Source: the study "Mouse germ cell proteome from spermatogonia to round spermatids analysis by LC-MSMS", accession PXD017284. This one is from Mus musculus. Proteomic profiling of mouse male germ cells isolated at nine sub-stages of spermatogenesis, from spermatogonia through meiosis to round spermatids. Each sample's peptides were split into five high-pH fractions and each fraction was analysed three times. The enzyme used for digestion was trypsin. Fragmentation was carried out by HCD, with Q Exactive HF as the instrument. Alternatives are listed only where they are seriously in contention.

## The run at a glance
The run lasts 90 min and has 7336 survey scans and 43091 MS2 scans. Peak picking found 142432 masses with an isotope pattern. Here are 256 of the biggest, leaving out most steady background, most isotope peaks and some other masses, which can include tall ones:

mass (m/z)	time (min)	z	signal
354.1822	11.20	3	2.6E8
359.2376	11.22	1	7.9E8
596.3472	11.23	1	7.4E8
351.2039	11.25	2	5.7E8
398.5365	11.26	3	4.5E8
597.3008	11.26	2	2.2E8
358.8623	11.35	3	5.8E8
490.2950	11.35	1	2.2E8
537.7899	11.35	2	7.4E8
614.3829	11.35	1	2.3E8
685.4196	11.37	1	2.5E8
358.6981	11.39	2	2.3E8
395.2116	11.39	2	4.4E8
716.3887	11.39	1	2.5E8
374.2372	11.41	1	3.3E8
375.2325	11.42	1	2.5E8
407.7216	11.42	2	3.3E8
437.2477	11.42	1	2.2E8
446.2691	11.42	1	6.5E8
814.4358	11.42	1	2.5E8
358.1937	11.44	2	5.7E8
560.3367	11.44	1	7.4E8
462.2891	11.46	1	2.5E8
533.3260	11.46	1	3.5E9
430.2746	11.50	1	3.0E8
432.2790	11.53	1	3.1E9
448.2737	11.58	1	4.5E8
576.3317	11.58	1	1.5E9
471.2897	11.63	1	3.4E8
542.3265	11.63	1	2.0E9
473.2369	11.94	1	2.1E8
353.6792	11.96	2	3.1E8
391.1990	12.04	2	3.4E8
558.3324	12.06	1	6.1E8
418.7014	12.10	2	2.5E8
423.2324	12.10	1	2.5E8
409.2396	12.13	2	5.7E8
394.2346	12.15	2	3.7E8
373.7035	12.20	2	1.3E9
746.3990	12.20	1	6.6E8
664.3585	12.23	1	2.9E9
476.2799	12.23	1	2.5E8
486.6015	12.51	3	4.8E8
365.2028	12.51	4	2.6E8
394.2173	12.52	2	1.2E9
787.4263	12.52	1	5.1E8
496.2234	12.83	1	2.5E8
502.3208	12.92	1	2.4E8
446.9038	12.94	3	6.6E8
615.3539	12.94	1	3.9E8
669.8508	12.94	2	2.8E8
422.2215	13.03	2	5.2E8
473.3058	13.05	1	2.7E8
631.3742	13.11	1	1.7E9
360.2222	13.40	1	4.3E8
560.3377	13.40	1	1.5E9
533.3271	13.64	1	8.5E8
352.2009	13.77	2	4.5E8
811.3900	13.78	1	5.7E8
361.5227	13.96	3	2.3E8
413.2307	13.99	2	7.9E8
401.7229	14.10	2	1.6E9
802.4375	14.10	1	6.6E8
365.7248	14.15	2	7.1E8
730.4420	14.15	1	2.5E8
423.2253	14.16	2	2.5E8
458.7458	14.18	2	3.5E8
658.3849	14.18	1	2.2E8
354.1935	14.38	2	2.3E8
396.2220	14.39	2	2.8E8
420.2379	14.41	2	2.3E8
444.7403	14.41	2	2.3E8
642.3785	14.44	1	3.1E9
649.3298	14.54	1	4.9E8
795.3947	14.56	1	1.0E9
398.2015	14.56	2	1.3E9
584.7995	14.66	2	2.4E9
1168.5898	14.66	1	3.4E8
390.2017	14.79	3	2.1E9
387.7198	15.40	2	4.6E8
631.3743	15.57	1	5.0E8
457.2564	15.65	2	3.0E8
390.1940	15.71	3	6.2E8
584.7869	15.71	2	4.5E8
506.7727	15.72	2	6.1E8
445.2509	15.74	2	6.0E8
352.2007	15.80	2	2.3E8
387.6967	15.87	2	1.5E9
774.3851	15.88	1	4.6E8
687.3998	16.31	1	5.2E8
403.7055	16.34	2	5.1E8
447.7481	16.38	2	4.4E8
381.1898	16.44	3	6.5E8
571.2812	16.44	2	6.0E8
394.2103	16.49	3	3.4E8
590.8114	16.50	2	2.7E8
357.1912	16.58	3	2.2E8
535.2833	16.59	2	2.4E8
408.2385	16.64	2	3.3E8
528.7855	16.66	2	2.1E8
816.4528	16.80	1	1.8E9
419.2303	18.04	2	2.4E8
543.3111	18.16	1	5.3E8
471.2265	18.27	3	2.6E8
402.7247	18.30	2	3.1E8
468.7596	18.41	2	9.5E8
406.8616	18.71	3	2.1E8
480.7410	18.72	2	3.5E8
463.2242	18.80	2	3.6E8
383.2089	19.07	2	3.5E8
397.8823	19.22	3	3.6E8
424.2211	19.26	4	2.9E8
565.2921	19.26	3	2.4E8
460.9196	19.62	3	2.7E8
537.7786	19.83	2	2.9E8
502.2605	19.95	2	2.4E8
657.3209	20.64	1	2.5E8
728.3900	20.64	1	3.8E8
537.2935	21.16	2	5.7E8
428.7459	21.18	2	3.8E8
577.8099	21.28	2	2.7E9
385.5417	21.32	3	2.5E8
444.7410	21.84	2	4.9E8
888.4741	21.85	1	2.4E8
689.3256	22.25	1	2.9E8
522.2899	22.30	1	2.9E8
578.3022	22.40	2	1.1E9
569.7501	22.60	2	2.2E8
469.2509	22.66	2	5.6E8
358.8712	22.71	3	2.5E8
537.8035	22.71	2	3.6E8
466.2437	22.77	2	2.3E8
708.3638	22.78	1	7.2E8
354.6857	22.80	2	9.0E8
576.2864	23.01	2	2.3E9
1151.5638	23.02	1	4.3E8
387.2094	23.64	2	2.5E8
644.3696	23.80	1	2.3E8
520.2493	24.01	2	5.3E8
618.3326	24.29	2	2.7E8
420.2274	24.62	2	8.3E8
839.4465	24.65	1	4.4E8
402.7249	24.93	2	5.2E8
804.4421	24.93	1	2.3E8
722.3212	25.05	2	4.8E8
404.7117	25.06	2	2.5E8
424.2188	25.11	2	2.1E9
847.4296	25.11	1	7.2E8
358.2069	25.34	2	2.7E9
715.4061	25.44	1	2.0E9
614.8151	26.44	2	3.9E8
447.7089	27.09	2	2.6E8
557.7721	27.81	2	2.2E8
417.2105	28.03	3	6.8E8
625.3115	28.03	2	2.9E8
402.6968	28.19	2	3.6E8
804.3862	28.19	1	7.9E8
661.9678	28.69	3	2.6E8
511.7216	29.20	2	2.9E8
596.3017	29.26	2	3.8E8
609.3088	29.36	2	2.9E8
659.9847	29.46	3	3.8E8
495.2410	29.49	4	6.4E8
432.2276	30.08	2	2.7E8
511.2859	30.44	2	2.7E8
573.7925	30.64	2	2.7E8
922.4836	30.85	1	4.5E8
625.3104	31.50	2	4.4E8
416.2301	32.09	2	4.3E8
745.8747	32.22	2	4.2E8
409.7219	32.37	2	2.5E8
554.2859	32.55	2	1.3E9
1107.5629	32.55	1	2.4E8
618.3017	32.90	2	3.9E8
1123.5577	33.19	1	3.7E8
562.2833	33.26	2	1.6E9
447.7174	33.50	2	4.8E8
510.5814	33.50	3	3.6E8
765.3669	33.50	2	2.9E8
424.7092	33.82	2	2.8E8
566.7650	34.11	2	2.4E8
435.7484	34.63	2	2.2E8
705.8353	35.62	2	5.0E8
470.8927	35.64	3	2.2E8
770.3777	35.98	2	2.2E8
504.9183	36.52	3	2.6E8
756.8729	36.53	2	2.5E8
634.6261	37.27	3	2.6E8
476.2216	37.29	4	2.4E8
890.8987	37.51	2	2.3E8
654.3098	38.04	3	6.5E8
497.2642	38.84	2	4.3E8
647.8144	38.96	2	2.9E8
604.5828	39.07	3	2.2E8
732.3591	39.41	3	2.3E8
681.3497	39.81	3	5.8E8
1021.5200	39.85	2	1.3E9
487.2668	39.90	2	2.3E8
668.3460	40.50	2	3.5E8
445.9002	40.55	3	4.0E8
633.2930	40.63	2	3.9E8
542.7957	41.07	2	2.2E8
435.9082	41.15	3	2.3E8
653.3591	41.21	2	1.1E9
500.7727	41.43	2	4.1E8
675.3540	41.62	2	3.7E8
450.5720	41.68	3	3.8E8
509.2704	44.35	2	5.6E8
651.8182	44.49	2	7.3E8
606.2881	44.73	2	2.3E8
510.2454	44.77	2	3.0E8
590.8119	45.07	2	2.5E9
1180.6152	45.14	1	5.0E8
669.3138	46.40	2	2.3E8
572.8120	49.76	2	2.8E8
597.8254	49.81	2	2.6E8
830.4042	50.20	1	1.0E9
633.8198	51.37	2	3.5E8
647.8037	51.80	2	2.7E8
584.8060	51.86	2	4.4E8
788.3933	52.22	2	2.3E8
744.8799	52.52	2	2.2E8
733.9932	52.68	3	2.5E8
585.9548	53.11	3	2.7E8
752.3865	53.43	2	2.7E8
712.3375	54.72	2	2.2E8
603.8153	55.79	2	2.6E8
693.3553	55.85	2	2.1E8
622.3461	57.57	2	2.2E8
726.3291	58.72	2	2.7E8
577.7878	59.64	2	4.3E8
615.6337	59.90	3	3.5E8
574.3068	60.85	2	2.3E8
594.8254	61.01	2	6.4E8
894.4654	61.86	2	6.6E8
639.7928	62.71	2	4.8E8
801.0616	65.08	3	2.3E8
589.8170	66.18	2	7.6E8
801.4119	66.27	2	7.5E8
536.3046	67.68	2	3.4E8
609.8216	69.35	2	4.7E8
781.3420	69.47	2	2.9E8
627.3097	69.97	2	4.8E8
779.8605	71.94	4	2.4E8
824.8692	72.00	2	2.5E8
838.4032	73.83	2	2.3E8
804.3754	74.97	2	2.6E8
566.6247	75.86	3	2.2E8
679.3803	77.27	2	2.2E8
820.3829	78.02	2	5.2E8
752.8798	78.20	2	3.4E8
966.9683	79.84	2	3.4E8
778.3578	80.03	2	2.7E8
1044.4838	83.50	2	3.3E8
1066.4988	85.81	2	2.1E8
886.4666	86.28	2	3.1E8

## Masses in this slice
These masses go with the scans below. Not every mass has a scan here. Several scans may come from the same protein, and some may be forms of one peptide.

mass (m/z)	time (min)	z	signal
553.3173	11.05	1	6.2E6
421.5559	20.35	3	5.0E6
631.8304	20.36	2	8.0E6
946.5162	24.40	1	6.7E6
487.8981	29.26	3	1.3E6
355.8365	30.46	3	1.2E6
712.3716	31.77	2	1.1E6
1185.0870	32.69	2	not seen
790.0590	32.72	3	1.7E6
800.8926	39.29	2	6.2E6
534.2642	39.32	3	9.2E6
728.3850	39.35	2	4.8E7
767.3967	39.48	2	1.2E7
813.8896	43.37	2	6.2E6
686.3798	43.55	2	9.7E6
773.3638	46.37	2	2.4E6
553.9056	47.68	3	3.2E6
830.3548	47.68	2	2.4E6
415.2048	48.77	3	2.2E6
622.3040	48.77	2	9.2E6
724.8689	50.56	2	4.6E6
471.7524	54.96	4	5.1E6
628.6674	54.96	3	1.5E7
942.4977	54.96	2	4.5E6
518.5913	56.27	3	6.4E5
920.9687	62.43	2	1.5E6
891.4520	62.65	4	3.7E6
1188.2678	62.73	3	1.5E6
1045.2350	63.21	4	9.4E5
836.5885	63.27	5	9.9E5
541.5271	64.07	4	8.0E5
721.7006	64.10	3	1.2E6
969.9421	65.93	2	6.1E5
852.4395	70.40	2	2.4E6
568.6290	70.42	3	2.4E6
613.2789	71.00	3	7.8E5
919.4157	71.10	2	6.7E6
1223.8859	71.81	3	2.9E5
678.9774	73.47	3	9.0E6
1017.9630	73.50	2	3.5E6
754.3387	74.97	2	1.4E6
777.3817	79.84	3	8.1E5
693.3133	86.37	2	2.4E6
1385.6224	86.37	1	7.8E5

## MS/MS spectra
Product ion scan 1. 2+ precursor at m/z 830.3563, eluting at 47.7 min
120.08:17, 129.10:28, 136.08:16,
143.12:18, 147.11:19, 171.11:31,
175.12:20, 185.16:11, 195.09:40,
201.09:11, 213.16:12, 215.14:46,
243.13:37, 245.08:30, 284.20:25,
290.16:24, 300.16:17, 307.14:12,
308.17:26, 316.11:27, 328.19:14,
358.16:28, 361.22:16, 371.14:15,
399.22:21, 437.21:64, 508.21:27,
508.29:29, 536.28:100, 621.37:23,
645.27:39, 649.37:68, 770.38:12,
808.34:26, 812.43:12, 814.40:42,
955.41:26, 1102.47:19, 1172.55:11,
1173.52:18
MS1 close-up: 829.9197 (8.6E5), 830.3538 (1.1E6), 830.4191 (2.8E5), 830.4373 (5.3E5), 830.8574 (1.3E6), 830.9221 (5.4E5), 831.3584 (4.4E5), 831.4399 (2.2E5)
Peptide: LEDEAFFYHSNC[+57.0215]K 99%
Source protein: Thymocyte nuclear protein 1 (Thyn1, Q91YJ3)
Fragment matches: a2+ = 215.14, y5+ = 645.27, b2+ = 243.13, y1-H2O+ = 129.10, b3+ = 358.16, internal DEA = 316.11, y4+ = 508.21, y7+ = 955.41, y6+ = 808.34, y8+ = 1102.47, y1+ = 147.11, immonium F = 120.08, immonium Y = 136.08, y2+ = 307.14

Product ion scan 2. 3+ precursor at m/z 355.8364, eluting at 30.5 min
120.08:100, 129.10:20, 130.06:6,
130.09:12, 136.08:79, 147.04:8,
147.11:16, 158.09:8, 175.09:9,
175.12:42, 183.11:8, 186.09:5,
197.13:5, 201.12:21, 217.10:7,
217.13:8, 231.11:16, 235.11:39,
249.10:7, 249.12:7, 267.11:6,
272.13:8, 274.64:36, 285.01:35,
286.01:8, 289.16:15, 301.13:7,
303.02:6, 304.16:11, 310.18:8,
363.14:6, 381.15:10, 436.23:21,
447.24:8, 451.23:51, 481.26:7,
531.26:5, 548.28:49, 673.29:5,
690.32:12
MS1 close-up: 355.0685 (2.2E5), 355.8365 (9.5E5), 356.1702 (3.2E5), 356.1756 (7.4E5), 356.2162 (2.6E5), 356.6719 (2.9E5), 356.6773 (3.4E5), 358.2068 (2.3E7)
Peptide: LDFNEHYK 98%
Source protein: Gamma-tubulin complex component 3 (Tubgcp3, P58854)
Fragment matches: immonium F = 120.08, immonium Y = 136.08, a2+ = 201.12, y1-H2O+ = 129.10, y1+ = 147.11, y1-NH3+ = 130.09, y5+ = 690.32, internal NEH = 381.15, y2+ = 310.18, y3+ = 447.24, internal NEH-H2O = 363.14, y5-NH3+ = 673.29

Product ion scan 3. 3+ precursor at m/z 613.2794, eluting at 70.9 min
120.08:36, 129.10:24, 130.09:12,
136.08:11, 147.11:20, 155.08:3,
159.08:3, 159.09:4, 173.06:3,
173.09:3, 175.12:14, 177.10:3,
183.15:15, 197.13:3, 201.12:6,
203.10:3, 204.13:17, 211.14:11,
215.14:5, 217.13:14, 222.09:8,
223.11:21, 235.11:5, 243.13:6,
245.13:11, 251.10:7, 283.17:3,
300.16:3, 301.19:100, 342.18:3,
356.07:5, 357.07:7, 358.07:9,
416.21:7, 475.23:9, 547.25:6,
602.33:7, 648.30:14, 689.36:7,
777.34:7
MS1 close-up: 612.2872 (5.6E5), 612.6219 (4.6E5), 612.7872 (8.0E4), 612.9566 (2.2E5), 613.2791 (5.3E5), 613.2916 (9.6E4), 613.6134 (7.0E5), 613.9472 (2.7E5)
Peptide: LPPFFEGN[+0.9840]GTETMDPGK 90%
Source protein: Ribosomal oxygenase 2 (Riox2, Q8CD15)
Fragment matches: y3+ = 301.19, immonium F = 120.08, y1-H2O+ = 129.10, y1+ = 147.11, y2+ = 204.13, a2+ = 183.15, y6+ = 648.30, internal PF-CO = 217.13, y1-NH3+ = 130.09, internal PF = 245.13, b2+ = 211.14, b5+ = 602.33, y4+ = 416.21, y7+ = 777.34, y5+ = 547.25, internal GN[+0.9840] = 173.06, y3-H2O+ = 283.17, internal GT = 159.08, internal PG = 155.08, internal PPF = 342.18

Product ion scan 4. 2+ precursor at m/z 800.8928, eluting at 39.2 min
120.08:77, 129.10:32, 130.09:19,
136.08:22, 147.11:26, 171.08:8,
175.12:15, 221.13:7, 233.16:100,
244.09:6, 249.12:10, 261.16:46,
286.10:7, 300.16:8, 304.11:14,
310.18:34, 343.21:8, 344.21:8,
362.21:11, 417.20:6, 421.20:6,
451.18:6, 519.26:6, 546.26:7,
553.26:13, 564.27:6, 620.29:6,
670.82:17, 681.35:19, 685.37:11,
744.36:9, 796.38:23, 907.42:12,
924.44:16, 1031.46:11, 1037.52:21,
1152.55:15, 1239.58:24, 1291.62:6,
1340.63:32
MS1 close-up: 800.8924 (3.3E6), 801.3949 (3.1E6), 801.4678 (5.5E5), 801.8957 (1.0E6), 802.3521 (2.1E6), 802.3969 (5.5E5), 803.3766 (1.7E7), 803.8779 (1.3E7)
Peptide: LFTSDLQDKNEYK 99%
Source protein: Nucleoporin Nup37 (Nup37, Q9CWU9)
Fragment matches: a2+ = 233.16, immonium F = 120.08, b2+ = 261.16, y2+ = 310.18, y1-H2O+ = 129.10, y11+ = 1340.63, y1+ = 147.11, y10+ = 1239.58, y6+ = 796.38, immonium Y = 136.08, y8+ = 1037.52, y1-NH3+ = 130.09, y5+ = 681.35, y11++ = 670.82, y7+ = 924.44, y9+ = 1152.55, internal TSD = 304.11, y4+ = 553.26, y7-NH3+ = 907.42, b3+ = 362.21, internal FT = 249.12, y12++ = 744.36, internal TSD-H2O = 286.10, b5-H2O+ = 546.26, internal FT-CO = 221.13, b5+ = 564.27, internal TSDL = 417.20, b11+ = 1291.62, y10++ = 620.29, internal QD = 244.09, internal FTSD = 451.18, y8++ = 519.26, y3-H2O+ = 421.20

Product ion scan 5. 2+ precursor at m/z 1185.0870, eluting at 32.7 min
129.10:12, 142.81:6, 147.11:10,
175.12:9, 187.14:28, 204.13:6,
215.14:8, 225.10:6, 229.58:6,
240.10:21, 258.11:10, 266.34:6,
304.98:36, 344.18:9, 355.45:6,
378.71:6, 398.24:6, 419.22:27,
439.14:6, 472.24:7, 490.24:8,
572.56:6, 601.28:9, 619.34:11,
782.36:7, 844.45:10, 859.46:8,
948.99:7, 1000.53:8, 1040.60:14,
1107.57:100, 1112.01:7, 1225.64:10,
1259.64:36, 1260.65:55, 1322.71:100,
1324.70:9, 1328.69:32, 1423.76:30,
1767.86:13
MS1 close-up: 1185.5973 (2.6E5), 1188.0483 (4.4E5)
Peptide: TLEQESEQTPGPARPQSLSQGK at M+1 99%
Source protein: Protein FAM193B (Fam193b, Q3U2K0)
Fragment matches: y13+ = 1322.71, y14+ = 1423.76, a2+ = 187.14, y4+ = 419.22, y1-H2O+ = 129.10, y6+ = 619.34, y8+ = 844.45, y1+ = 147.11, b5+ = 601.28, b3+ = 344.18, b2+ = 215.14, y18++ = 948.99, b4+ = 472.24, y2+ = 204.13

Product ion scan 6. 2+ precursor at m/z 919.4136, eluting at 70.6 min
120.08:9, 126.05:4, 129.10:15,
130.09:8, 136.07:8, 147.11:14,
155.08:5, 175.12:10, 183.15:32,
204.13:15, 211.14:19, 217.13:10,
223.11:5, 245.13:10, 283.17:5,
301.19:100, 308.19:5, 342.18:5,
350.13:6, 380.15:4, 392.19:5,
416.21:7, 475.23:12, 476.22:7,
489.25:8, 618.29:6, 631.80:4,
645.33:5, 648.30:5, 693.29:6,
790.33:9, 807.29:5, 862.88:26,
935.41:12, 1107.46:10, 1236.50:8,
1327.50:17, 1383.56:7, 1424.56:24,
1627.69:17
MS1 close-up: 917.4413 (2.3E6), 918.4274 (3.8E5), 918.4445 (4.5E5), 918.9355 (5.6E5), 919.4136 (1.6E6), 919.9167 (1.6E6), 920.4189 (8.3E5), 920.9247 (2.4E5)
The same neutral mass as scan 3, in a different charge state and at about the same time. Shared peaks include scan 3's b2+, y1+, y2+, y3+, y4+ and y6+.
Peptide: LPPFFEGN[+0.9840]GTETMDPGK 95%
Source protein: Ribosomal oxygenase 2 (Riox2, Q8CD15)
Fragment matches: y3+ = 301.19, a2+ = 183.15, y16++ = 862.88, b2+ = 211.14, y15+ = 1627.69, y1-H2O+ = 129.10, y2+ = 204.13, y1+ = 147.11, y9+ = 935.41, internal PF = 245.13, y11+ = 1107.46, internal PF-CO = 217.13, immonium F = 120.08, internal PPFF = 489.25, y1-NH3+ = 130.09, y12+ = 1236.50, y4+ = 416.21, y13+ = 1383.56, internal PPFFE = 618.29, internal PFFEGN[+0.9840] = 693.29, internal PPF = 342.18, internal PFF = 392.19, y3-H2O+ = 283.17, y6+ = 648.30, b3+ = 308.19, internal PG = 155.08

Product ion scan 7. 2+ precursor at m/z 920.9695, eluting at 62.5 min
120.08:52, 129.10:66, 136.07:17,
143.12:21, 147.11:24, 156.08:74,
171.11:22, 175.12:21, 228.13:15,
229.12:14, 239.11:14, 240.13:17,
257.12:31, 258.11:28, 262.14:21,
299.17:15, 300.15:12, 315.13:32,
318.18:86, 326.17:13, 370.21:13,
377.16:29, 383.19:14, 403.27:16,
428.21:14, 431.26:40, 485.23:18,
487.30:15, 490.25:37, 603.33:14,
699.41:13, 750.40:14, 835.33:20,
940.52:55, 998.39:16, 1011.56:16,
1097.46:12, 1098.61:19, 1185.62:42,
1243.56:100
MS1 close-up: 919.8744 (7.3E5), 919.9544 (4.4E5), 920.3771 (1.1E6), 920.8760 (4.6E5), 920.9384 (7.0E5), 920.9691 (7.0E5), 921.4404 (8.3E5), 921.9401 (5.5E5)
Peptide: IDAENLSSAPQLDQALR 99%
Source protein: Epithelial splicing regulatory protein 1 (Esrp1, Q3US41)
Fragment matches: y8+ = 940.52, y11+ = 1185.62, y1+ = 175.12, y9+ = 1011.56, y4+ = 487.30, b2+ = 229.12, b3+ = 300.15

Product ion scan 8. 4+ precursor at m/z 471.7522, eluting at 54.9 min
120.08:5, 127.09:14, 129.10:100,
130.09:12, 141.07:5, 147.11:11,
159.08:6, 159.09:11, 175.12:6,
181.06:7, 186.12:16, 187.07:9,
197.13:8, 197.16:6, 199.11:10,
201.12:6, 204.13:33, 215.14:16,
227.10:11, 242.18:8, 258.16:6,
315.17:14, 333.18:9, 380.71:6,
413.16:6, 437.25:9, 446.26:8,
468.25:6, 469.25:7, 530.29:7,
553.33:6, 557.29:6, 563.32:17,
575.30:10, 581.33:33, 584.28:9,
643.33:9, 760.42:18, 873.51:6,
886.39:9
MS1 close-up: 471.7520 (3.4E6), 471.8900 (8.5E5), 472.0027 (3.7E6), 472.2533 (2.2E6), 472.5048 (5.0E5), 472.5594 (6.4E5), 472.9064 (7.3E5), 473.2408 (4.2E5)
Peptide: EDLKLPEGELGKEIEGK 99%
Source protein: Eukaryotic translation initiation factor 5A-2 (Eif5a2, Q8BGY2)
Fragment matches: y1-H2O+ = 129.10, y2+ = 204.13, b5-H2O+ = 581.33, y7+ = 760.42, y2-H2O+ = 186.12, y3-H2O+ = 315.17, y1-NH3+ = 130.09, y1+ = 147.11, y5+ = 575.30, y3+ = 333.18, y12++ = 643.33, y8++ = 437.25, y4+ = 446.26, y10++ = 530.29, y8+ = 873.51, y5-H2O+ = 557.29, b4-H2O+ = 468.25, internal PEGE = 413.16, y7++ = 380.71

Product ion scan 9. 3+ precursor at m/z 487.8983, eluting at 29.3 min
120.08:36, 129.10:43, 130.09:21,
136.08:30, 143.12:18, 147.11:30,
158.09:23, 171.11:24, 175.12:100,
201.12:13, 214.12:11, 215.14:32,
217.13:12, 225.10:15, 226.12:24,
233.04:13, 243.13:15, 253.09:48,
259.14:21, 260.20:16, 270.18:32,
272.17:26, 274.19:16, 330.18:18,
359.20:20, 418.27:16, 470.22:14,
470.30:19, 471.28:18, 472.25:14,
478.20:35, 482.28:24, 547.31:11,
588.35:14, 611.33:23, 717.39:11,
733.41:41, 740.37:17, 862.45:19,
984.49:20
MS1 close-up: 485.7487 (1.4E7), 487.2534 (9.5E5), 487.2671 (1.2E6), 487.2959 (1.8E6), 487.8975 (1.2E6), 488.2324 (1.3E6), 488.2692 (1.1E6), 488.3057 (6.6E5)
Peptide: DHPQPFEEGLHR 99%
Source protein: Peroxisomal targeting signal 1 receptor (Pex5, O09012)
Fragment matches: y1+ = 175.12, b2+ = 253.09, immonium F = 120.08, b4+ = 478.20, y4+ = 482.28, y1-NH3+ = 158.09, y5+ = 611.33, y8+ = 984.49, y6+ = 740.37, a2+ = 225.10

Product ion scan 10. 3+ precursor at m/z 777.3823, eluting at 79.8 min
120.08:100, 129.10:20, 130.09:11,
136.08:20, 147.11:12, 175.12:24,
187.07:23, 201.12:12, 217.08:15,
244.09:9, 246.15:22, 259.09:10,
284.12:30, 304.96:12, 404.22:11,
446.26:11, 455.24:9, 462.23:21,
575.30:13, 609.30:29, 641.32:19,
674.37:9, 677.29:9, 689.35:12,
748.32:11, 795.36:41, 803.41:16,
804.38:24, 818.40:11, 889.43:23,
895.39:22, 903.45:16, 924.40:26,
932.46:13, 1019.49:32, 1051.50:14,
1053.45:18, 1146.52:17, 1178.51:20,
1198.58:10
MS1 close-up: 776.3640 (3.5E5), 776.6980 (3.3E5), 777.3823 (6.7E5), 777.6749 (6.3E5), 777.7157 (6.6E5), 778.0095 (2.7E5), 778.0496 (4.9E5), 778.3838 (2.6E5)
Peptide: KNYASASLSEFLSEEVEAEVK 90%
Source protein: Nucleolar protein 58 (Nop58, Q6DFW4)
Fragment matches: immonium F = 120.08, y9+ = 1019.49, immonium Y = 136.08, y1-H2O+ = 129.10, y7+ = 803.41, b10+ = 1051.50, y8+ = 932.46, y5+ = 575.30, y1+ = 147.11, b8-NH3+ = 818.40, y1-NH3+ = 130.09, y4+ = 446.26, b11+ = 1198.58, y6+ = 674.37

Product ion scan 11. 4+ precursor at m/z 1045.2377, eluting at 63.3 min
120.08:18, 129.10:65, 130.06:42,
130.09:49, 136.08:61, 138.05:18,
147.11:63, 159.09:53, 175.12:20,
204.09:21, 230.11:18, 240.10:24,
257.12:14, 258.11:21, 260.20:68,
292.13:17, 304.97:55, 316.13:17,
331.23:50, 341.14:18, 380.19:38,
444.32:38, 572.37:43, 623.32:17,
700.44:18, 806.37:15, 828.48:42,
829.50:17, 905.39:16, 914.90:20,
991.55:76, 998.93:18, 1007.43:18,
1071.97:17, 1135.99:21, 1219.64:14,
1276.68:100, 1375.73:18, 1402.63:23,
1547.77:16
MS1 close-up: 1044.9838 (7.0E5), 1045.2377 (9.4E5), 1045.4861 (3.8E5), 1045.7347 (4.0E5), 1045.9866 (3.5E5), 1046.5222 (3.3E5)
Peptide: ELHKDVRDEESTGDESWEQTQEGDVGDLYQQQLALK at M+2 90%
Source protein: Small subunit processome component 20 homolog (Utp20, Q5XG71)
Fragment matches: y11+ = 1276.68, y8+ = 991.55, y2+ = 260.20, y1-H2O+ = 129.10, y1+ = 147.11, immonium Y = 136.08, immonium W = 159.09, y3+ = 331.23, y1-NH3+ = 130.09, y5+ = 572.37, y7+ = 828.48, b3+ = 380.19, y4+ = 444.32, internal EQ-H2O = 240.10, b19++ = 1135.99, internal EQ = 258.11, y6+ = 700.44, y12+ = 1375.73, b17-NH3++ = 998.93, b17++ = 1007.43, internal QT = 230.11, internal YQ = 292.13, internal WE = 316.13, b18++ = 1071.97, b5+ = 623.32, b16-H2O++ = 905.39, b14++ = 806.37, internal QQ = 257.12, y10+ = 1219.64

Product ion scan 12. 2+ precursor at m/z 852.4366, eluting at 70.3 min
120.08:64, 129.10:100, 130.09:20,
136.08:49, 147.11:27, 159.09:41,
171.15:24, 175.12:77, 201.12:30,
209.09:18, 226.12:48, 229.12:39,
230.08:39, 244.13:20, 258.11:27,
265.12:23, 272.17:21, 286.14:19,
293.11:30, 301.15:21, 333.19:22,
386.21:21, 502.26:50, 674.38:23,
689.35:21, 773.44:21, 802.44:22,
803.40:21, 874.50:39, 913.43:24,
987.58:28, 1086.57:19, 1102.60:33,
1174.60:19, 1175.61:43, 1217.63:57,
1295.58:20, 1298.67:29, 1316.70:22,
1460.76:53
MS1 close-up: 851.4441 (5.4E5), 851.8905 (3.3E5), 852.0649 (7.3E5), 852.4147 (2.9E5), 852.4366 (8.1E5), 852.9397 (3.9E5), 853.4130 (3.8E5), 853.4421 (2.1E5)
Peptide: DKGSVDDLTVVLESAR 99%
Source protein: URB2 ribosome biogenesis 2 homolog (S. cerevisiae) (Urb2, E9Q7L1)
Fragment matches: y1+ = 175.12, y11+ = 1217.63, y14+ = 1460.76, b2-H2O+ = 226.12, y8+ = 874.50, y10+ = 1102.60, y9+ = 987.58, b9-H2O+ = 913.43, y6+ = 674.38, y12+ = 1316.70, y3+ = 333.19, y7+ = 773.44, b3+ = 301.15, b2+ = 244.13

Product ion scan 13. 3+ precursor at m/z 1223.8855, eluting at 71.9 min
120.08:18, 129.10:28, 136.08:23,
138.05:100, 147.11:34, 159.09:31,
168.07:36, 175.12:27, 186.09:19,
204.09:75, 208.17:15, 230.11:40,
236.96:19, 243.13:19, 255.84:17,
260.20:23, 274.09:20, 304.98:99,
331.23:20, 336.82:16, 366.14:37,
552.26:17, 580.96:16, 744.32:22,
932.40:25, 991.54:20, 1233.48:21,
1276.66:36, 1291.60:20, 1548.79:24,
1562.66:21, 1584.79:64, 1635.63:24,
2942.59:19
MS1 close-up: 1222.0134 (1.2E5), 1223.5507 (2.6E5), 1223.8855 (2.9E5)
Peptide: DVRDEESTGDESWEQTQEGDVGDLYQQQLALK at M+1 85% or other 15%
Source protein: Small subunit processome component 20 homolog (Utp20, Q5XG71)
Fragment matches: y1+ = 147.11, immonium W = 159.09, y1-H2O+ = 129.10, b8+ = 932.40, b14+ = 1635.63, y2+ = 260.20, immonium Y = 136.08, b6+ = 744.32, b11+ = 1233.48, y8+ = 991.54, y3+ = 331.23

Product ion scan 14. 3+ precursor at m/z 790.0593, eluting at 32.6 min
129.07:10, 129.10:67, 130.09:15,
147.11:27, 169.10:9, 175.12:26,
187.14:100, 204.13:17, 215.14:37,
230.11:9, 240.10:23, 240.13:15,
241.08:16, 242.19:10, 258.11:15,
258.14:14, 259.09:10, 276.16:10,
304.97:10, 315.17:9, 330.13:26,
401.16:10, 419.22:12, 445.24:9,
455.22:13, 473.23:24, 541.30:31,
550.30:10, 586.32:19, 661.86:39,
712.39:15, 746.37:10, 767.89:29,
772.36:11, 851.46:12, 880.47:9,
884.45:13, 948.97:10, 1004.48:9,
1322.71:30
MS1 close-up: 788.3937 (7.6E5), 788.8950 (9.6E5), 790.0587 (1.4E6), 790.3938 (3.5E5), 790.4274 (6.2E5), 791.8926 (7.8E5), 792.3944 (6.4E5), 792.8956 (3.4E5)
Peptide: TLEQESEQTPGPARPQSLSQGK 90%
Source protein: Protein FAM193B (Fam193b, Q3U2K0)
Fragment matches: a2+ = 187.14, y1-H2O+ = 129.10, y13++ = 661.86, b2+ = 215.14, y13+ = 1322.71, y15-NH3++ = 767.89, y1+ = 147.11, internal EQ-H2O = 240.10, y2+ = 204.13, y1-NH3+ = 130.09, y14++ = 712.39, internal EQ = 258.11, y5-NH3++ = 258.14, y17++ = 884.45, y4+ = 419.22, y18++ = 948.97, internal PA = 169.10, internal QT = 230.11, y3-NH3+ = 315.17, y19-NH3++ = 1004.48

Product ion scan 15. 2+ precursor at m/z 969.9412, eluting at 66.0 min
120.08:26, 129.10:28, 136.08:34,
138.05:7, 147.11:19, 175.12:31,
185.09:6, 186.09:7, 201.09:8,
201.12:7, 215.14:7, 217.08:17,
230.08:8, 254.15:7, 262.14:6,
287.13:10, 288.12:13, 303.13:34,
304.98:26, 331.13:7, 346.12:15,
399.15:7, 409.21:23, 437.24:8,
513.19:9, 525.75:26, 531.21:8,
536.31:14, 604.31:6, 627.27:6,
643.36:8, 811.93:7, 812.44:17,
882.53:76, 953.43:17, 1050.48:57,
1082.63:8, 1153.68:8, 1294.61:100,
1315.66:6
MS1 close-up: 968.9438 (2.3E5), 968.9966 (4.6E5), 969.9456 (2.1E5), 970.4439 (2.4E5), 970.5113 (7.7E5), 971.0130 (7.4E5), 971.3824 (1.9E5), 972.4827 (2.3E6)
Peptide: no reliable match

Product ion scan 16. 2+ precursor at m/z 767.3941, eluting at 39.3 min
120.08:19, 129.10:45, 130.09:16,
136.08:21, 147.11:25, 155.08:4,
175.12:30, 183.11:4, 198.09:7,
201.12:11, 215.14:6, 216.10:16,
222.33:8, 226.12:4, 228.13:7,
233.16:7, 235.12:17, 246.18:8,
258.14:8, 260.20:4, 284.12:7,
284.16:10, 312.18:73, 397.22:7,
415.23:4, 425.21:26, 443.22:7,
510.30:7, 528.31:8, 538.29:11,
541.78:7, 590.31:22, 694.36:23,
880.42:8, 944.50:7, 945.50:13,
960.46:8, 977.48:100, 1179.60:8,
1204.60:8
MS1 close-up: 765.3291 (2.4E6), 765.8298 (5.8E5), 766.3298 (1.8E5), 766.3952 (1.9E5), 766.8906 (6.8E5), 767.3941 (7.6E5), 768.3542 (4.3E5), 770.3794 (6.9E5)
Peptide: GGTLGGIPGEPAVDHR at M+1 99%
Source protein: Protein FAM193B (Fam193b, Q3U2K0)
Fragment matches: y9+ = 977.48, y2+ = 312.18, y1+ = 175.12, b6-H2O+ = 425.21, y6+ = 694.36, b3+ = 216.10, b7-H2O+ = 538.29, y12+ = 1204.60, y8+ = 880.42, y9-NH3+ = 960.46, internal PGE = 284.12, internal LGG = 228.13, b6+ = 443.22, b3-H2O+ = 198.09, internal TL = 215.14, internal PG = 155.08, a6+ = 415.23

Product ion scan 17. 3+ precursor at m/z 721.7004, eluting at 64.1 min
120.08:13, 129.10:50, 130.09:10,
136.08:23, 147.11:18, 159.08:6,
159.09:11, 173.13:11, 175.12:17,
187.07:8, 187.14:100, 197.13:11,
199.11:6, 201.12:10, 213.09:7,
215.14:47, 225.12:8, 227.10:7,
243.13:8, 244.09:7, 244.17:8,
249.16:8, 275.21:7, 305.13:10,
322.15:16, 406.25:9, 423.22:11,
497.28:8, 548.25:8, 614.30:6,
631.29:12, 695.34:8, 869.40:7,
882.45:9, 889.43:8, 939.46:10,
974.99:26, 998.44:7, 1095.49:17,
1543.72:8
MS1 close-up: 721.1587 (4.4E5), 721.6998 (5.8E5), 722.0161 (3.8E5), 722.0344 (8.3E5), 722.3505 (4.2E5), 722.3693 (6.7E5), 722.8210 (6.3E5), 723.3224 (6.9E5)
Peptide: TLADQLEGREELLSSDMKK 90%
Source protein: Ribosomal oxygenase 2 (Riox2, Q8CD15)
Fragment matches: a2+ = 187.14, y1-H2O+ = 129.10, b2+ = 215.14, y17++ = 974.99, y1+ = 147.11, b2-H2O+ = 197.13, internal LS-CO = 173.13, y1-NH3+ = 130.09, internal LS = 201.12, y16++ = 939.46, y3+ = 406.25, y6+ = 695.34, internal AD = 187.07, internal LE = 243.13, internal LE-H2O = 225.12, y2+ = 275.21, internal DQ = 244.09, internal AD-CO = 159.08

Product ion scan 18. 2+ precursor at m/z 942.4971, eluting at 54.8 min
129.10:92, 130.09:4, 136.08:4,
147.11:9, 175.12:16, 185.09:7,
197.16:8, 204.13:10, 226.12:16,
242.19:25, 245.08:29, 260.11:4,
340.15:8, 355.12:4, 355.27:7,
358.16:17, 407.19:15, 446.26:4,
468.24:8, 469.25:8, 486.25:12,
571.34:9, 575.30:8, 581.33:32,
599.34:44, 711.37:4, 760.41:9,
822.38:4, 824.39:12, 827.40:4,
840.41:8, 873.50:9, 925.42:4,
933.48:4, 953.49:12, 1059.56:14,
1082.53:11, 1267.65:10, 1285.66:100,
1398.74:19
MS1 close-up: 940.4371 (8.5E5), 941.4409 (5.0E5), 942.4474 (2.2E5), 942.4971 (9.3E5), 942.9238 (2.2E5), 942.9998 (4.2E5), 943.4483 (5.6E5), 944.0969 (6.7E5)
Same neutral mass as scan 8, in a different charge state and at about the same time. Shared peaks include that scan's y1+, y2+, y4+, y5+, y7+ and y8+.
Peptide: EDLKLPEGELGKEIEGK 99%
Source protein: Eukaryotic translation initiation factor 5A-2 (Eif5a2, Q8BGY2)
Fragment matches: y12+ = 1285.66, y1-H2O+ = 129.10, b5+ = 599.34, b5-H2O+ = 581.33, b2+ = 245.08, internal LK = 242.19, y13+ = 1398.74, b3+ = 358.16, y10+ = 1059.56, b4+ = 486.25, y2+ = 204.13, y12-H2O+ = 1267.65, a5+ = 571.34, y7+ = 760.41, y8+ = 873.50, y1+ = 147.11, b3-H2O+ = 340.15, b4-H2O+ = 468.24, y5+ = 575.30, internal LKL = 355.27, y1-NH3+ = 130.09, b13-NH3++ = 711.37, y4+ = 446.26

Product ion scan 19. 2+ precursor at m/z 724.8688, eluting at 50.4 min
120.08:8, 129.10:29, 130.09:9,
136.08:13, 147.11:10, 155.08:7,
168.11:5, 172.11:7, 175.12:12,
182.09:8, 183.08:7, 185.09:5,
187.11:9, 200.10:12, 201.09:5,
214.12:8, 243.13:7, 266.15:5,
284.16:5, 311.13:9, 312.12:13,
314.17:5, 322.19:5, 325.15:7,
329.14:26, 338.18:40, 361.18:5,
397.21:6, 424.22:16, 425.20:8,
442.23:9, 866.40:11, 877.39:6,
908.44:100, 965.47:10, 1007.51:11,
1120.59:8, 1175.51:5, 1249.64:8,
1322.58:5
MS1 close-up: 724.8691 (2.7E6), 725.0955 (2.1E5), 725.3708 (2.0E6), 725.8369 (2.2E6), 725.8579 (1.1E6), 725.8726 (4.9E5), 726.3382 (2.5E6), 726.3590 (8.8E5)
Peptide: QAELVPATVSDYR 99%
Source protein: Small subunit processome component 20 homolog (Utp20, Q5XG71)
Fragment matches: y8+ = 908.44, y2+ = 338.18, b3+ = 329.14, b4-H2O+ = 424.22, b3-NH3+ = 312.12, immonium Y = 136.08, y1+ = 175.12, b2+ = 200.10, y9+ = 1007.51, b3-H2O+ = 311.13, internal VS = 187.11, b4+ = 442.23, y10+ = 1120.59, b2-H2O+ = 182.09, y11+ = 1249.64, b4-NH3+ = 425.20, a2+ = 172.11, b2-NH3+ = 183.08, internal EL = 243.13, internal AEL = 314.17, internal AE = 201.09

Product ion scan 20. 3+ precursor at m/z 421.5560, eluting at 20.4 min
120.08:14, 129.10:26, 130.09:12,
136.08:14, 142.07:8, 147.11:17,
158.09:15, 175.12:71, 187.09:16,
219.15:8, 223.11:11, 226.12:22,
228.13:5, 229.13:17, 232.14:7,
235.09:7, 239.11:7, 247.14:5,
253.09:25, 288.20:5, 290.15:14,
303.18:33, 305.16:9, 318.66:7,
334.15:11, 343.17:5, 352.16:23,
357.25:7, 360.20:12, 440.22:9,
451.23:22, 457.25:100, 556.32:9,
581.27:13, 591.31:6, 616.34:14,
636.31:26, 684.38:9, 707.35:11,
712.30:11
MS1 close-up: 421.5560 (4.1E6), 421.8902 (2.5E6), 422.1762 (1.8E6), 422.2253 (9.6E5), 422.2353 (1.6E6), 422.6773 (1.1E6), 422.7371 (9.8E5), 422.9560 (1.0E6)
Peptide: HDVVQGAVPQGR 99%
Source protein: Small subunit processome component 20 homolog (Utp20, Q5XG71)
Fragment matches: y4+ = 457.25, y1+ = 175.12, b6+ = 636.31, b2+ = 253.09, b3+ = 352.16, b4+ = 451.23, b4++ = 226.12, y4++ = 229.13, y1-NH3+ = 158.09, b5++ = 290.15, y3+ = 360.20, b3-H2O+ = 334.15, b7+ = 707.35, y5+ = 556.32, y7+ = 684.38, y4-NH3+ = 440.22, b6++ = 318.66, y2+ = 232.14, internal VQ = 228.13, y3-NH3+ = 343.17

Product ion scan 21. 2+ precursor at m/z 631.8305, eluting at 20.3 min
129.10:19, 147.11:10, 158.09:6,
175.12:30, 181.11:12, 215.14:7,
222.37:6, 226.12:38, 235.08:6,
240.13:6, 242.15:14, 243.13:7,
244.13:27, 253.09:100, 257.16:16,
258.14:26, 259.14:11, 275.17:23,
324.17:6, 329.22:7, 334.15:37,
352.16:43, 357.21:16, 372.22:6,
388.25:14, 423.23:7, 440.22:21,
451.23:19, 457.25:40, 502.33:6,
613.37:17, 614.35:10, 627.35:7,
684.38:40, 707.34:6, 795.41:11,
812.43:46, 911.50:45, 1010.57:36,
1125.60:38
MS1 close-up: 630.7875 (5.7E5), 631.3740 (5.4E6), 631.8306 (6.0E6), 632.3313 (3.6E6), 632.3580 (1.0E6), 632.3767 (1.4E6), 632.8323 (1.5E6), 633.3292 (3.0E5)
The same neutral mass as scan 20, in a different charge state and at about the same time. Shared peaks include scan 20's b2+, b3+, b4+, b7+, y1+, y4+ and y7+.
Peptide: HDVVQGAVPQGR 99%
Source protein: Small subunit processome component 20 homolog (Utp20, Q5XG71)
Fragment matches: b2+ = 253.09, y8+ = 812.43, y9+ = 911.50, b3+ = 352.16, y4+ = 457.25, y7+ = 684.38, internal PQ = 226.12, y11+ = 1125.60, b3-H2O+ = 334.15, y10+ = 1010.57, y1+ = 175.12, y4-NH3+ = 440.22, b4+ = 451.23, y8-NH3+ = 795.41, y6+ = 627.35, a4+ = 423.23, b2-H2O+ = 235.08, y1-NH3+ = 158.09, a3+ = 324.17, b7+ = 707.34

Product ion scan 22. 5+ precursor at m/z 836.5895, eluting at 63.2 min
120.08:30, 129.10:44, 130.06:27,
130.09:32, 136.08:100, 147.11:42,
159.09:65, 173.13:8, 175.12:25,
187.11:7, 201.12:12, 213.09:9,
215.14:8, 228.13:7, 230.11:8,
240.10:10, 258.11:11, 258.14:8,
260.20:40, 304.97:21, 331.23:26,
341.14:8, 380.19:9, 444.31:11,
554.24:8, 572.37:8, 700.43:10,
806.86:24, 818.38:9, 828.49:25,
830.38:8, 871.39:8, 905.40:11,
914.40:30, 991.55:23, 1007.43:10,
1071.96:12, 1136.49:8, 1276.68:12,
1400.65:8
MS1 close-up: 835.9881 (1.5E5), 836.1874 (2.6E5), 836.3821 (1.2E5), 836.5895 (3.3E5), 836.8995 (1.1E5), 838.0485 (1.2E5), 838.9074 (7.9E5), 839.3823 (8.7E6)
Peptide: ELHKDVRDEESTGDESWEQTQEGDVGDLYQQQLALK at M+3 90%
Source protein: Small subunit processome component 20 homolog (Utp20, Q5XG71)
Fragment matches: immonium Y = 136.08, immonium W = 159.09, y1-H2O+ = 129.10, y1+ = 147.11, y2+ = 260.20, y1-NH3+ = 130.09, b16++ = 914.40, y3+ = 331.23, y7+ = 828.49, y8+ = 991.55, y11+ = 1276.68, b18++ = 1071.96, internal EQ = 258.11, b16-H2O++ = 905.40, y4+ = 444.31, y6+ = 700.43, internal EQ-H2O = 240.10, b17++ = 1007.43, b3+ = 380.19, internal QT = 230.11, a2+ = 215.14, y5+ = 572.37

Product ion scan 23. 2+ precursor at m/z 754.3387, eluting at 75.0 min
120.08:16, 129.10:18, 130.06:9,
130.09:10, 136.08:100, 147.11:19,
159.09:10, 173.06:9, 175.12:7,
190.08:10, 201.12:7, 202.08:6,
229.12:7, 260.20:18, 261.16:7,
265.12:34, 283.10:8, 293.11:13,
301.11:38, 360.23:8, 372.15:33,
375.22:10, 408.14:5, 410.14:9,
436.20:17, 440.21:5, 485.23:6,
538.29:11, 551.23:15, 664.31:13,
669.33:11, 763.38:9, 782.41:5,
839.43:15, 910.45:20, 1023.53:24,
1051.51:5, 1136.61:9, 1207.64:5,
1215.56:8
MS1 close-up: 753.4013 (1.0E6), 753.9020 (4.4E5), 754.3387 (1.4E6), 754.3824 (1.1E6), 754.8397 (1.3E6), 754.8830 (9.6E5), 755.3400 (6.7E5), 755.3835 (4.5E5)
Peptide: YEDNFGLMYDLK 99%
Source protein: Histidine--tRNA ligase, mitochondrial (Hars2, Q99KK9)
Fragment matches: immonium Y = 136.08, a2+ = 265.12, y1+ = 147.11, y1-H2O+ = 129.10, y2+ = 260.20, immonium F = 120.08, y7+ = 839.43, b2+ = 293.11, y5+ = 669.33, y4+ = 538.29, y1-NH3+ = 130.09, y3+ = 375.22, internal MYD = 410.14, y10+ = 1215.56, internal DL-CO = 201.12, internal DL = 229.12, y6+ = 782.41, b3+ = 408.14

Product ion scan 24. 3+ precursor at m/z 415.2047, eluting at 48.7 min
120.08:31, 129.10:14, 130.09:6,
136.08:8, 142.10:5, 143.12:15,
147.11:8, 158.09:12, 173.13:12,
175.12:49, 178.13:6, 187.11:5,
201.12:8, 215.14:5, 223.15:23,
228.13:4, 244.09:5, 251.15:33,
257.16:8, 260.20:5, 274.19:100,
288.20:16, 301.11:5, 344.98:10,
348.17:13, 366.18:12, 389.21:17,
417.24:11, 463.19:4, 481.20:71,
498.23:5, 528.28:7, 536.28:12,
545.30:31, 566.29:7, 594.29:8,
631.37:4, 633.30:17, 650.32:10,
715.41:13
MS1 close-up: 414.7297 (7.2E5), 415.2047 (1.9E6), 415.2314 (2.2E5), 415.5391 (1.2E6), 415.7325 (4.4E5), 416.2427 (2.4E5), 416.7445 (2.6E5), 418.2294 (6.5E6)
Peptide: HLDDINFDVR 99%
Source protein: Small subunit processome component 20 homolog (Utp20, Q5XG71)
Fragment matches: y2+ = 274.19, b4+ = 481.20, y1+ = 175.12, b2+ = 251.15, immonium F = 120.08, a2+ = 223.15, y3+ = 389.21, y5-NH3+ = 633.30, b3-H2O+ = 348.17, y4+ = 536.28, y1-NH3+ = 158.09, b3+ = 366.18, y5+ = 650.32, b5+ = 594.29, y2-NH3+ = 257.16, a5+ = 566.29, internal IN = 228.13, b4-H2O+ = 463.19

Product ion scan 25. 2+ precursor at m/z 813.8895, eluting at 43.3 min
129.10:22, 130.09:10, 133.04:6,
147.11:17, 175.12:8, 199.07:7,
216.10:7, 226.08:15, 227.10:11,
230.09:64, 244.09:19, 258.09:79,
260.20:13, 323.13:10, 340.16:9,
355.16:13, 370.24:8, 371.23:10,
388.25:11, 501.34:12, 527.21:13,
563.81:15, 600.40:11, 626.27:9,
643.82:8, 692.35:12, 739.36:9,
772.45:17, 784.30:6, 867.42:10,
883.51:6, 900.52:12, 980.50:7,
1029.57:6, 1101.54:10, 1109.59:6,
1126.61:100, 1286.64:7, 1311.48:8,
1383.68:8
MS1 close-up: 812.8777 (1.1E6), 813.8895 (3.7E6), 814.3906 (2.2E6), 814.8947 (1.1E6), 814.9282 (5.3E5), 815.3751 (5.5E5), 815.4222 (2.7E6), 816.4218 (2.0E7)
Peptide: ENPC[+57.0215]PEQGDVIQIK 99%
Source protein: Negative elongation factor A (Nelfa, Q8BG30)
Fragment matches: y10+ = 1126.61, internal PC[+57.0215] = 258.09, internal PC[+57.0215]-CO = 230.09, y1-H2O+ = 129.10, b2+ = 244.09, y1+ = 147.11, y7+ = 772.45, y10++ = 563.81, b2-H2O+ = 226.08, internal PEQ = 355.16, internal PEQGD = 527.21, y2+ = 260.20, y4+ = 501.34, y12++ = 692.35, y8+ = 900.52, y3+ = 388.25, y5+ = 600.40, internal PE = 227.10, y1-NH3+ = 130.09, b3-H2O+ = 323.13, y3-NH3+ = 371.23, y12+ = 1383.68, y11++ = 643.82, y3-H2O+ = 370.24, y11+ = 1286.64, a2+ = 216.10, immonium C(cam) = 133.04

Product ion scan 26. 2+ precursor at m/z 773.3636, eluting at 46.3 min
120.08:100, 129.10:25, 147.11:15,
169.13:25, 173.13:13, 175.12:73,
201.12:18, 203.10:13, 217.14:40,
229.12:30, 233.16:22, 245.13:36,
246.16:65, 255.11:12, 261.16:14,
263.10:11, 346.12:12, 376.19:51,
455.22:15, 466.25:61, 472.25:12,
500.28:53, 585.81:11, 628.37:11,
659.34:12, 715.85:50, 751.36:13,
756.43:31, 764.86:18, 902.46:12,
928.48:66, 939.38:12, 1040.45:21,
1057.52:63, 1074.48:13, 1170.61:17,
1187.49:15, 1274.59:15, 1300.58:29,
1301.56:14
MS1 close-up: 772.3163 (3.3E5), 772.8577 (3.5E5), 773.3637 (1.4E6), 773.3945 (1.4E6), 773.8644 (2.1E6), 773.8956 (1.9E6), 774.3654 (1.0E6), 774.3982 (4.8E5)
Peptide: DRGEWESLTPEAR 99%
Source protein: Ubiquitin conjugation factor E4 A (Ube4a, E9Q735)
Fragment matches: y1+ = 175.12, y2+ = 246.16, y12++ = 715.85, b11+ = 1300.58, parent-NH3++ = 764.86, y4-NH3+ = 455.22, y11+ = 1274.59, b9+ = 1074.48, y4+ = 472.25, b2-NH3+ = 255.11, y8+ = 902.46

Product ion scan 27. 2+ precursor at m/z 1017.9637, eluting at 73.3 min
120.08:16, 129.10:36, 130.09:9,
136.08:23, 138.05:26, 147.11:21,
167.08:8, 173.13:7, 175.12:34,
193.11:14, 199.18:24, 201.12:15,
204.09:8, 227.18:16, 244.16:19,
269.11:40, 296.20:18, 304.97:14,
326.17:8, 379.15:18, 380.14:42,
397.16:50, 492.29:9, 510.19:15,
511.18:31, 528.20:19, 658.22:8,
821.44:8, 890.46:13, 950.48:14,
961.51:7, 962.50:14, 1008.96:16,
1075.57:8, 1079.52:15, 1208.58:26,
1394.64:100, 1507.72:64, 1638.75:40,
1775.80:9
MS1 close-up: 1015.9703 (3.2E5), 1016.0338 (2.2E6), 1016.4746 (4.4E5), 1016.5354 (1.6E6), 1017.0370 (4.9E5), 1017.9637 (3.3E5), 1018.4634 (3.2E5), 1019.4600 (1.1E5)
Peptide: QMHMIGEEEESEIFGLR 99%
Source protein: Ribosomal oxygenase 2 (Riox2, Q8CD15)
Fragment matches: y12+ = 1394.64, y13+ = 1507.72, b3+ = 397.16, b3-NH3+ = 380.14, y14+ = 1638.75, internal MH = 269.11, y1+ = 175.12, b4-NH3+ = 511.18, y10+ = 1208.58, b4+ = 528.20, b3-H2O+ = 379.15, immonium F = 120.08, parent-H2O++ = 1008.96, b4-H2O+ = 510.19, y9+ = 1079.52, y8+ = 950.48, y4+ = 492.29, y15+ = 1775.80, y7+ = 821.44

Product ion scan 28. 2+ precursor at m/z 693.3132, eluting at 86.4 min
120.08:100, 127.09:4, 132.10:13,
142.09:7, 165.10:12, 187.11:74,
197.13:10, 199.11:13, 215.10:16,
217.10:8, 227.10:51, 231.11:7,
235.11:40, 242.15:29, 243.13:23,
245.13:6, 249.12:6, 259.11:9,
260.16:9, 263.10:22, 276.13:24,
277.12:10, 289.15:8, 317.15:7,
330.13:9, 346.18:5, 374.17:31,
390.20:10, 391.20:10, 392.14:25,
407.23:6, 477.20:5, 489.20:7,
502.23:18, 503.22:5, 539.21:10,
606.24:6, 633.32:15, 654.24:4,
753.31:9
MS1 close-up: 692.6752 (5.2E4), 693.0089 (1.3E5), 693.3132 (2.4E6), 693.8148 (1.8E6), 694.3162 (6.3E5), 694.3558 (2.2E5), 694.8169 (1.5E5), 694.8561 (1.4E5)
Peptide: DVN[+0.9840]FEFPEFQL 99%
Source protein: Small ribosomal subunit protein eS7 (Rps7, P62082)
Fragment matches: immonium F = 120.08, a2+ = 187.11, internal PE = 227.10, internal N[+0.9840]F-CO = 235.11, internal EFP = 374.17, y2-H2O+ = 242.15, internal N[+0.9840]FE = 392.14, internal FQ = 276.13, y2-NH3+ = 243.13, internal N[+0.9840]F = 263.10, internal PEFQ = 502.23, b2+ = 215.10, y5+ = 633.32, internal PE-CO = 199.11, y1+ = 132.10, y3-NH3+ = 390.20, internal FE = 277.12, internal N[+0.9840]FEF = 539.21, internal FE-H2O = 259.11, b3+ = 330.13, b6+ = 753.31, y2+ = 260.16, y3+ = 407.23, internal FE-CO = 249.12, internal FP = 245.13, b5+ = 606.24, b4+ = 477.20

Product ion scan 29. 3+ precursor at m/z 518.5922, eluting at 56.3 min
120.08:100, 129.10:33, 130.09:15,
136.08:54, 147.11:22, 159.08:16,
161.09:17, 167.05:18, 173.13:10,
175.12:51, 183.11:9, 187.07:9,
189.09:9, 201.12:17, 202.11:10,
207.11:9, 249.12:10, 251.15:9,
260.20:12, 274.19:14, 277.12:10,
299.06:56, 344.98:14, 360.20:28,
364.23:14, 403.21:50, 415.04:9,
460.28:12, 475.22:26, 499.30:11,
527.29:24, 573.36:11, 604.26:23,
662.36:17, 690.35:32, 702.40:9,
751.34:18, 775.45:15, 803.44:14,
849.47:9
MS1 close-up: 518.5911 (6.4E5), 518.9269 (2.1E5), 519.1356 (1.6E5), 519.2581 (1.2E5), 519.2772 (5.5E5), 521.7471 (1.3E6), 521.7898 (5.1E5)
Peptide: LLHLDSDDEIPMR 70% or other 30%
Source protein: Centrosome and spindle pole associated protein 1 (Cspp1, B2RX88), if the peptide is right
Fragment matches: y1+ = 175.12, y3+ = 403.21, b3+ = 364.23, y3++ = 202.11
Likely also present: TSFEIAELK (2+, m/z 519.28): y1+ = 147.11, b2+ = 189.09, y2+ = 260.20, y4+ = 460.28, y5+ = 573.36, y6+ = 702.40, y7+ = 849.47

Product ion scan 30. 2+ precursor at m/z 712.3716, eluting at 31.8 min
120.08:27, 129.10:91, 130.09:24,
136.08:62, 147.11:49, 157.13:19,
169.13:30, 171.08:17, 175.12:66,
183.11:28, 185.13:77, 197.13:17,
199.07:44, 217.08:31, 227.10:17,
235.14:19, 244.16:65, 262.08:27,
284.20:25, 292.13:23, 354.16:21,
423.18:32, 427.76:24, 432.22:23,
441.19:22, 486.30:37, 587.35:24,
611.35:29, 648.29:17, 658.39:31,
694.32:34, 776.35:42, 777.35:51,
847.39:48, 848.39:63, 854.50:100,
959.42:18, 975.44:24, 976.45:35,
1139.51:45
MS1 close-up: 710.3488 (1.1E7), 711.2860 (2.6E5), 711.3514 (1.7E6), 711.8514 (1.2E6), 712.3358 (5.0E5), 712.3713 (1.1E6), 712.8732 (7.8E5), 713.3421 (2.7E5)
Peptide: [-17.0265]-QELSEPVATGGKPK 99%
Source protein: Protein FAM193B (Fam193b, Q3U2K0)
Fragment matches: y9+ = 854.50, y1-H2O+ = 129.10, y2+ = 244.16, y1+ = 147.11, y5+ = 486.30, b4-H2O+ = 423.18, y7+ = 658.39, y9++ = 427.76, y1-NH3+ = 130.09, y6+ = 587.35, b4+ = 441.19, b3+ = 354.16

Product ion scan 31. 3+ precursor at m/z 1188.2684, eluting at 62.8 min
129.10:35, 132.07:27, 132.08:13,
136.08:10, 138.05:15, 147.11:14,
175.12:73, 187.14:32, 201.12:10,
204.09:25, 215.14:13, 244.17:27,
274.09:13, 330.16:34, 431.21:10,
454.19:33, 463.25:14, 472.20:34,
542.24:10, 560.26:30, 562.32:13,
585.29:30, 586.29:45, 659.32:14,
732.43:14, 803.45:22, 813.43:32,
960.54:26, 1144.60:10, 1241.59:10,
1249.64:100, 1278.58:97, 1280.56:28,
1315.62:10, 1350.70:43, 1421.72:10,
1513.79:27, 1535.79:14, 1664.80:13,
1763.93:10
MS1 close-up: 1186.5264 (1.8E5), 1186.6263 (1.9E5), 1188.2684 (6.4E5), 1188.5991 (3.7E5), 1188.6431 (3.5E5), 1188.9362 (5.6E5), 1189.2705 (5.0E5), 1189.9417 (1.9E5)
Peptide: TLDTEVVEKPTKEETVVENATPDYAAGLVSTQK 90%
Source protein: Negative elongation factor A (Nelfa, Q8BG30)
Fragment matches: y12+ = 1249.64, y13+ = 1350.70, y1-H2O+ = 129.10, b3+ = 330.16, a2+ = 187.14, b5+ = 560.26, internal PTKEE = 585.29, y8+ = 803.45, y4+ = 463.25, y1+ = 147.11, b6+ = 659.32, y15+ = 1535.79, y7+ = 732.43, y16+ = 1664.80, y5+ = 562.32, b2+ = 215.14, y14+ = 1421.72, immonium Y = 136.08, b5-H2O+ = 542.24, b4+ = 431.21

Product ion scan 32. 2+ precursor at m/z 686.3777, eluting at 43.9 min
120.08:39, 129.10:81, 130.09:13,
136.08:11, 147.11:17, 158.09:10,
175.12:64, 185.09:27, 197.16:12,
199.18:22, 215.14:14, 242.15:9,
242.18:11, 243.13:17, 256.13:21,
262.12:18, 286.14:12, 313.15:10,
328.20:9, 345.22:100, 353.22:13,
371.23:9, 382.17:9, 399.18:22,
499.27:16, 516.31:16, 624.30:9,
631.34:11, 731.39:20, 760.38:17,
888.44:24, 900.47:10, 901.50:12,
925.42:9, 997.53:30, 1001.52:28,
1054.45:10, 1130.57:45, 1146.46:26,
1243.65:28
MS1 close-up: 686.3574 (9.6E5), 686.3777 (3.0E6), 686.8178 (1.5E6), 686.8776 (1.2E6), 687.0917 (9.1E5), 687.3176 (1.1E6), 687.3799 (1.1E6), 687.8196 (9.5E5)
Peptide: KLELQEDIVER 99%
Source protein: URB2 ribosome biogenesis 2 homolog (S. cerevisiae) (Urb2, E9Q7L1)
Fragment matches: y1+ = 175.12, y9+ = 1130.57, y8+ = 1001.52, y10+ = 1243.65, y7+ = 888.44, y6+ = 760.38, y4+ = 516.31, b3-H2O+ = 353.22, y5+ = 631.34, b2+ = 242.18, y1-NH3+ = 158.09, b3+ = 371.23

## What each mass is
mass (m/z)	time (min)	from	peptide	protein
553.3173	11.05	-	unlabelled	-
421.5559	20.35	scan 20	HDVVQGAVPQGR	Utp20
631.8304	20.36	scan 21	HDVVQGAVPQGR	Utp20
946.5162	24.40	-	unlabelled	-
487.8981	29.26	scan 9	DHPQPFEEGLHR	Pex5
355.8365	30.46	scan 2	LDFNEHYK	Tubgcp3
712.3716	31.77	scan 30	[-17.0265]-QELSEPVATGGKPK	Fam193b
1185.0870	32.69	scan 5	TLEQESEQTPGPARPQSLSQGK at M+1	Fam193b
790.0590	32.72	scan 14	TLEQESEQTPGPARPQSLSQGK	Fam193b
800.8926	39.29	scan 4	LFTSDLQDKNEYK	Nup37
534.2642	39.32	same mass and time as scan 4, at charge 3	LFTSDLQDKNEYK	Nup37
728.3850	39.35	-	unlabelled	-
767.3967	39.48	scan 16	GGTLGGIPGEPAVDHR at M+1	Fam193b
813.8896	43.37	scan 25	ENPC[+57.0215]PEQGDVIQIK	Nelfa
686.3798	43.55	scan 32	KLELQEDIVER	Urb2
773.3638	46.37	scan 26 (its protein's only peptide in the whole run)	DRGEWESLTPEAR	Ube4a (rests on one peptide)
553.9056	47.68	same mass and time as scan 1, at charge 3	LEDEAFFYHSNC[+57.0215]K	Thyn1
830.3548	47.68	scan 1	LEDEAFFYHSNC[+57.0215]K	Thyn1
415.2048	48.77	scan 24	HLDDINFDVR	Utp20
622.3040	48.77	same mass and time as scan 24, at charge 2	HLDDINFDVR	Utp20
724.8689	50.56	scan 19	QAELVPATVSDYR	Utp20
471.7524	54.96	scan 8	EDLKLPEGELGKEIEGK	Eif5a2
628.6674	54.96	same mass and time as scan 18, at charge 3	EDLKLPEGELGKEIEGK	Eif5a2
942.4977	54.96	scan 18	EDLKLPEGELGKEIEGK	Eif5a2
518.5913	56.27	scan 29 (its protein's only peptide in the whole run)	LLHLDSDDEIPMR (uncertain)	Cspp1, if the peptide is right (rests on one peptide)
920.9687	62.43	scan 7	IDAENLSSAPQLDQALR	Esrp1
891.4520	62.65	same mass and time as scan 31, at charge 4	TLDTEVVEKPTKEETVVENATPDYAAGLVSTQK	Nelfa
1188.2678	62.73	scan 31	TLDTEVVEKPTKEETVVENATPDYAAGLVSTQK	Nelfa
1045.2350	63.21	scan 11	ELHKDVRDEESTGDESWEQTQEGDVGDLYQQQLALK at M+2	Utp20
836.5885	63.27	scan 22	ELHKDVRDEESTGDESWEQTQEGDVGDLYQQQLALK at M+3	Utp20
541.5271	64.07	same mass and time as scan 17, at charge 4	TLADQLEGREELLSSDMKK	Riox2
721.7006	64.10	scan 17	TLADQLEGREELLSSDMKK	Riox2
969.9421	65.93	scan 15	unlabelled	-
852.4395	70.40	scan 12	DKGSVDDLTVVLESAR	Urb2
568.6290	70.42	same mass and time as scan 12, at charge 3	DKGSVDDLTVVLESAR	Urb2
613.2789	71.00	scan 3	LPPFFEGN[+0.9840]GTETMDPGK	Riox2
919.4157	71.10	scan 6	LPPFFEGN[+0.9840]GTETMDPGK	Riox2
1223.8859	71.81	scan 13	DVRDEESTGDESWEQTQEGDVGDLYQQQLALK at M+1	Utp20
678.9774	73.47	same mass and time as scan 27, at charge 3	QMHMIGEEEESEIFGLR	Riox2
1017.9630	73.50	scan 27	QMHMIGEEEESEIFGLR	Riox2
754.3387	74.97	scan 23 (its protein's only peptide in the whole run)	YEDNFGLMYDLK	Hars2 (rests on one peptide)
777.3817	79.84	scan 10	KNYASASLSEFLSEEVEAEVK	Nop58
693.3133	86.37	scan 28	DVN[+0.9840]FEFPEFQL	Rps7
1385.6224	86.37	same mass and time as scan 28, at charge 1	DVN[+0.9840]FEFPEFQL	Rps7

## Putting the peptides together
- Scans 3, 6, 17 and 27: 3 peptides of Ribosomal oxygenase 2 (Riox2, Q8CD15). These scans cover residues 314-332, 339-355 and 402-418 of its 465 residues.
- Scans 5, 14, 16 and 30: 3 peptides of Protein FAM193B (Fam193b, Q3U2K0). These scans cover residues 452-467, 693-706 and 797-818 of its 892 residues.
- Scans 11, 13, 19, 20, 21, 22 and 24: 5 peptides of Small subunit processome component 20 homolog (Utp20, Q5XG71). These scans cover residues 681-693, 704-715, 773-808 and 1439-1448 of its 2788 residues.
- Scans 12 and 32: 2 peptides of URB2 ribosome biogenesis 2 homolog (S. cerevisiae) (Urb2, E9Q7L1). These scans cover residues 59-69 and 1411-1426 of its 1524 residues.
- Scans 25 and 31: 2 peptides of Negative elongation factor A (Nelfa, Q8BG30). These scans cover residues 277-309 and 470-483 of its 530 residues.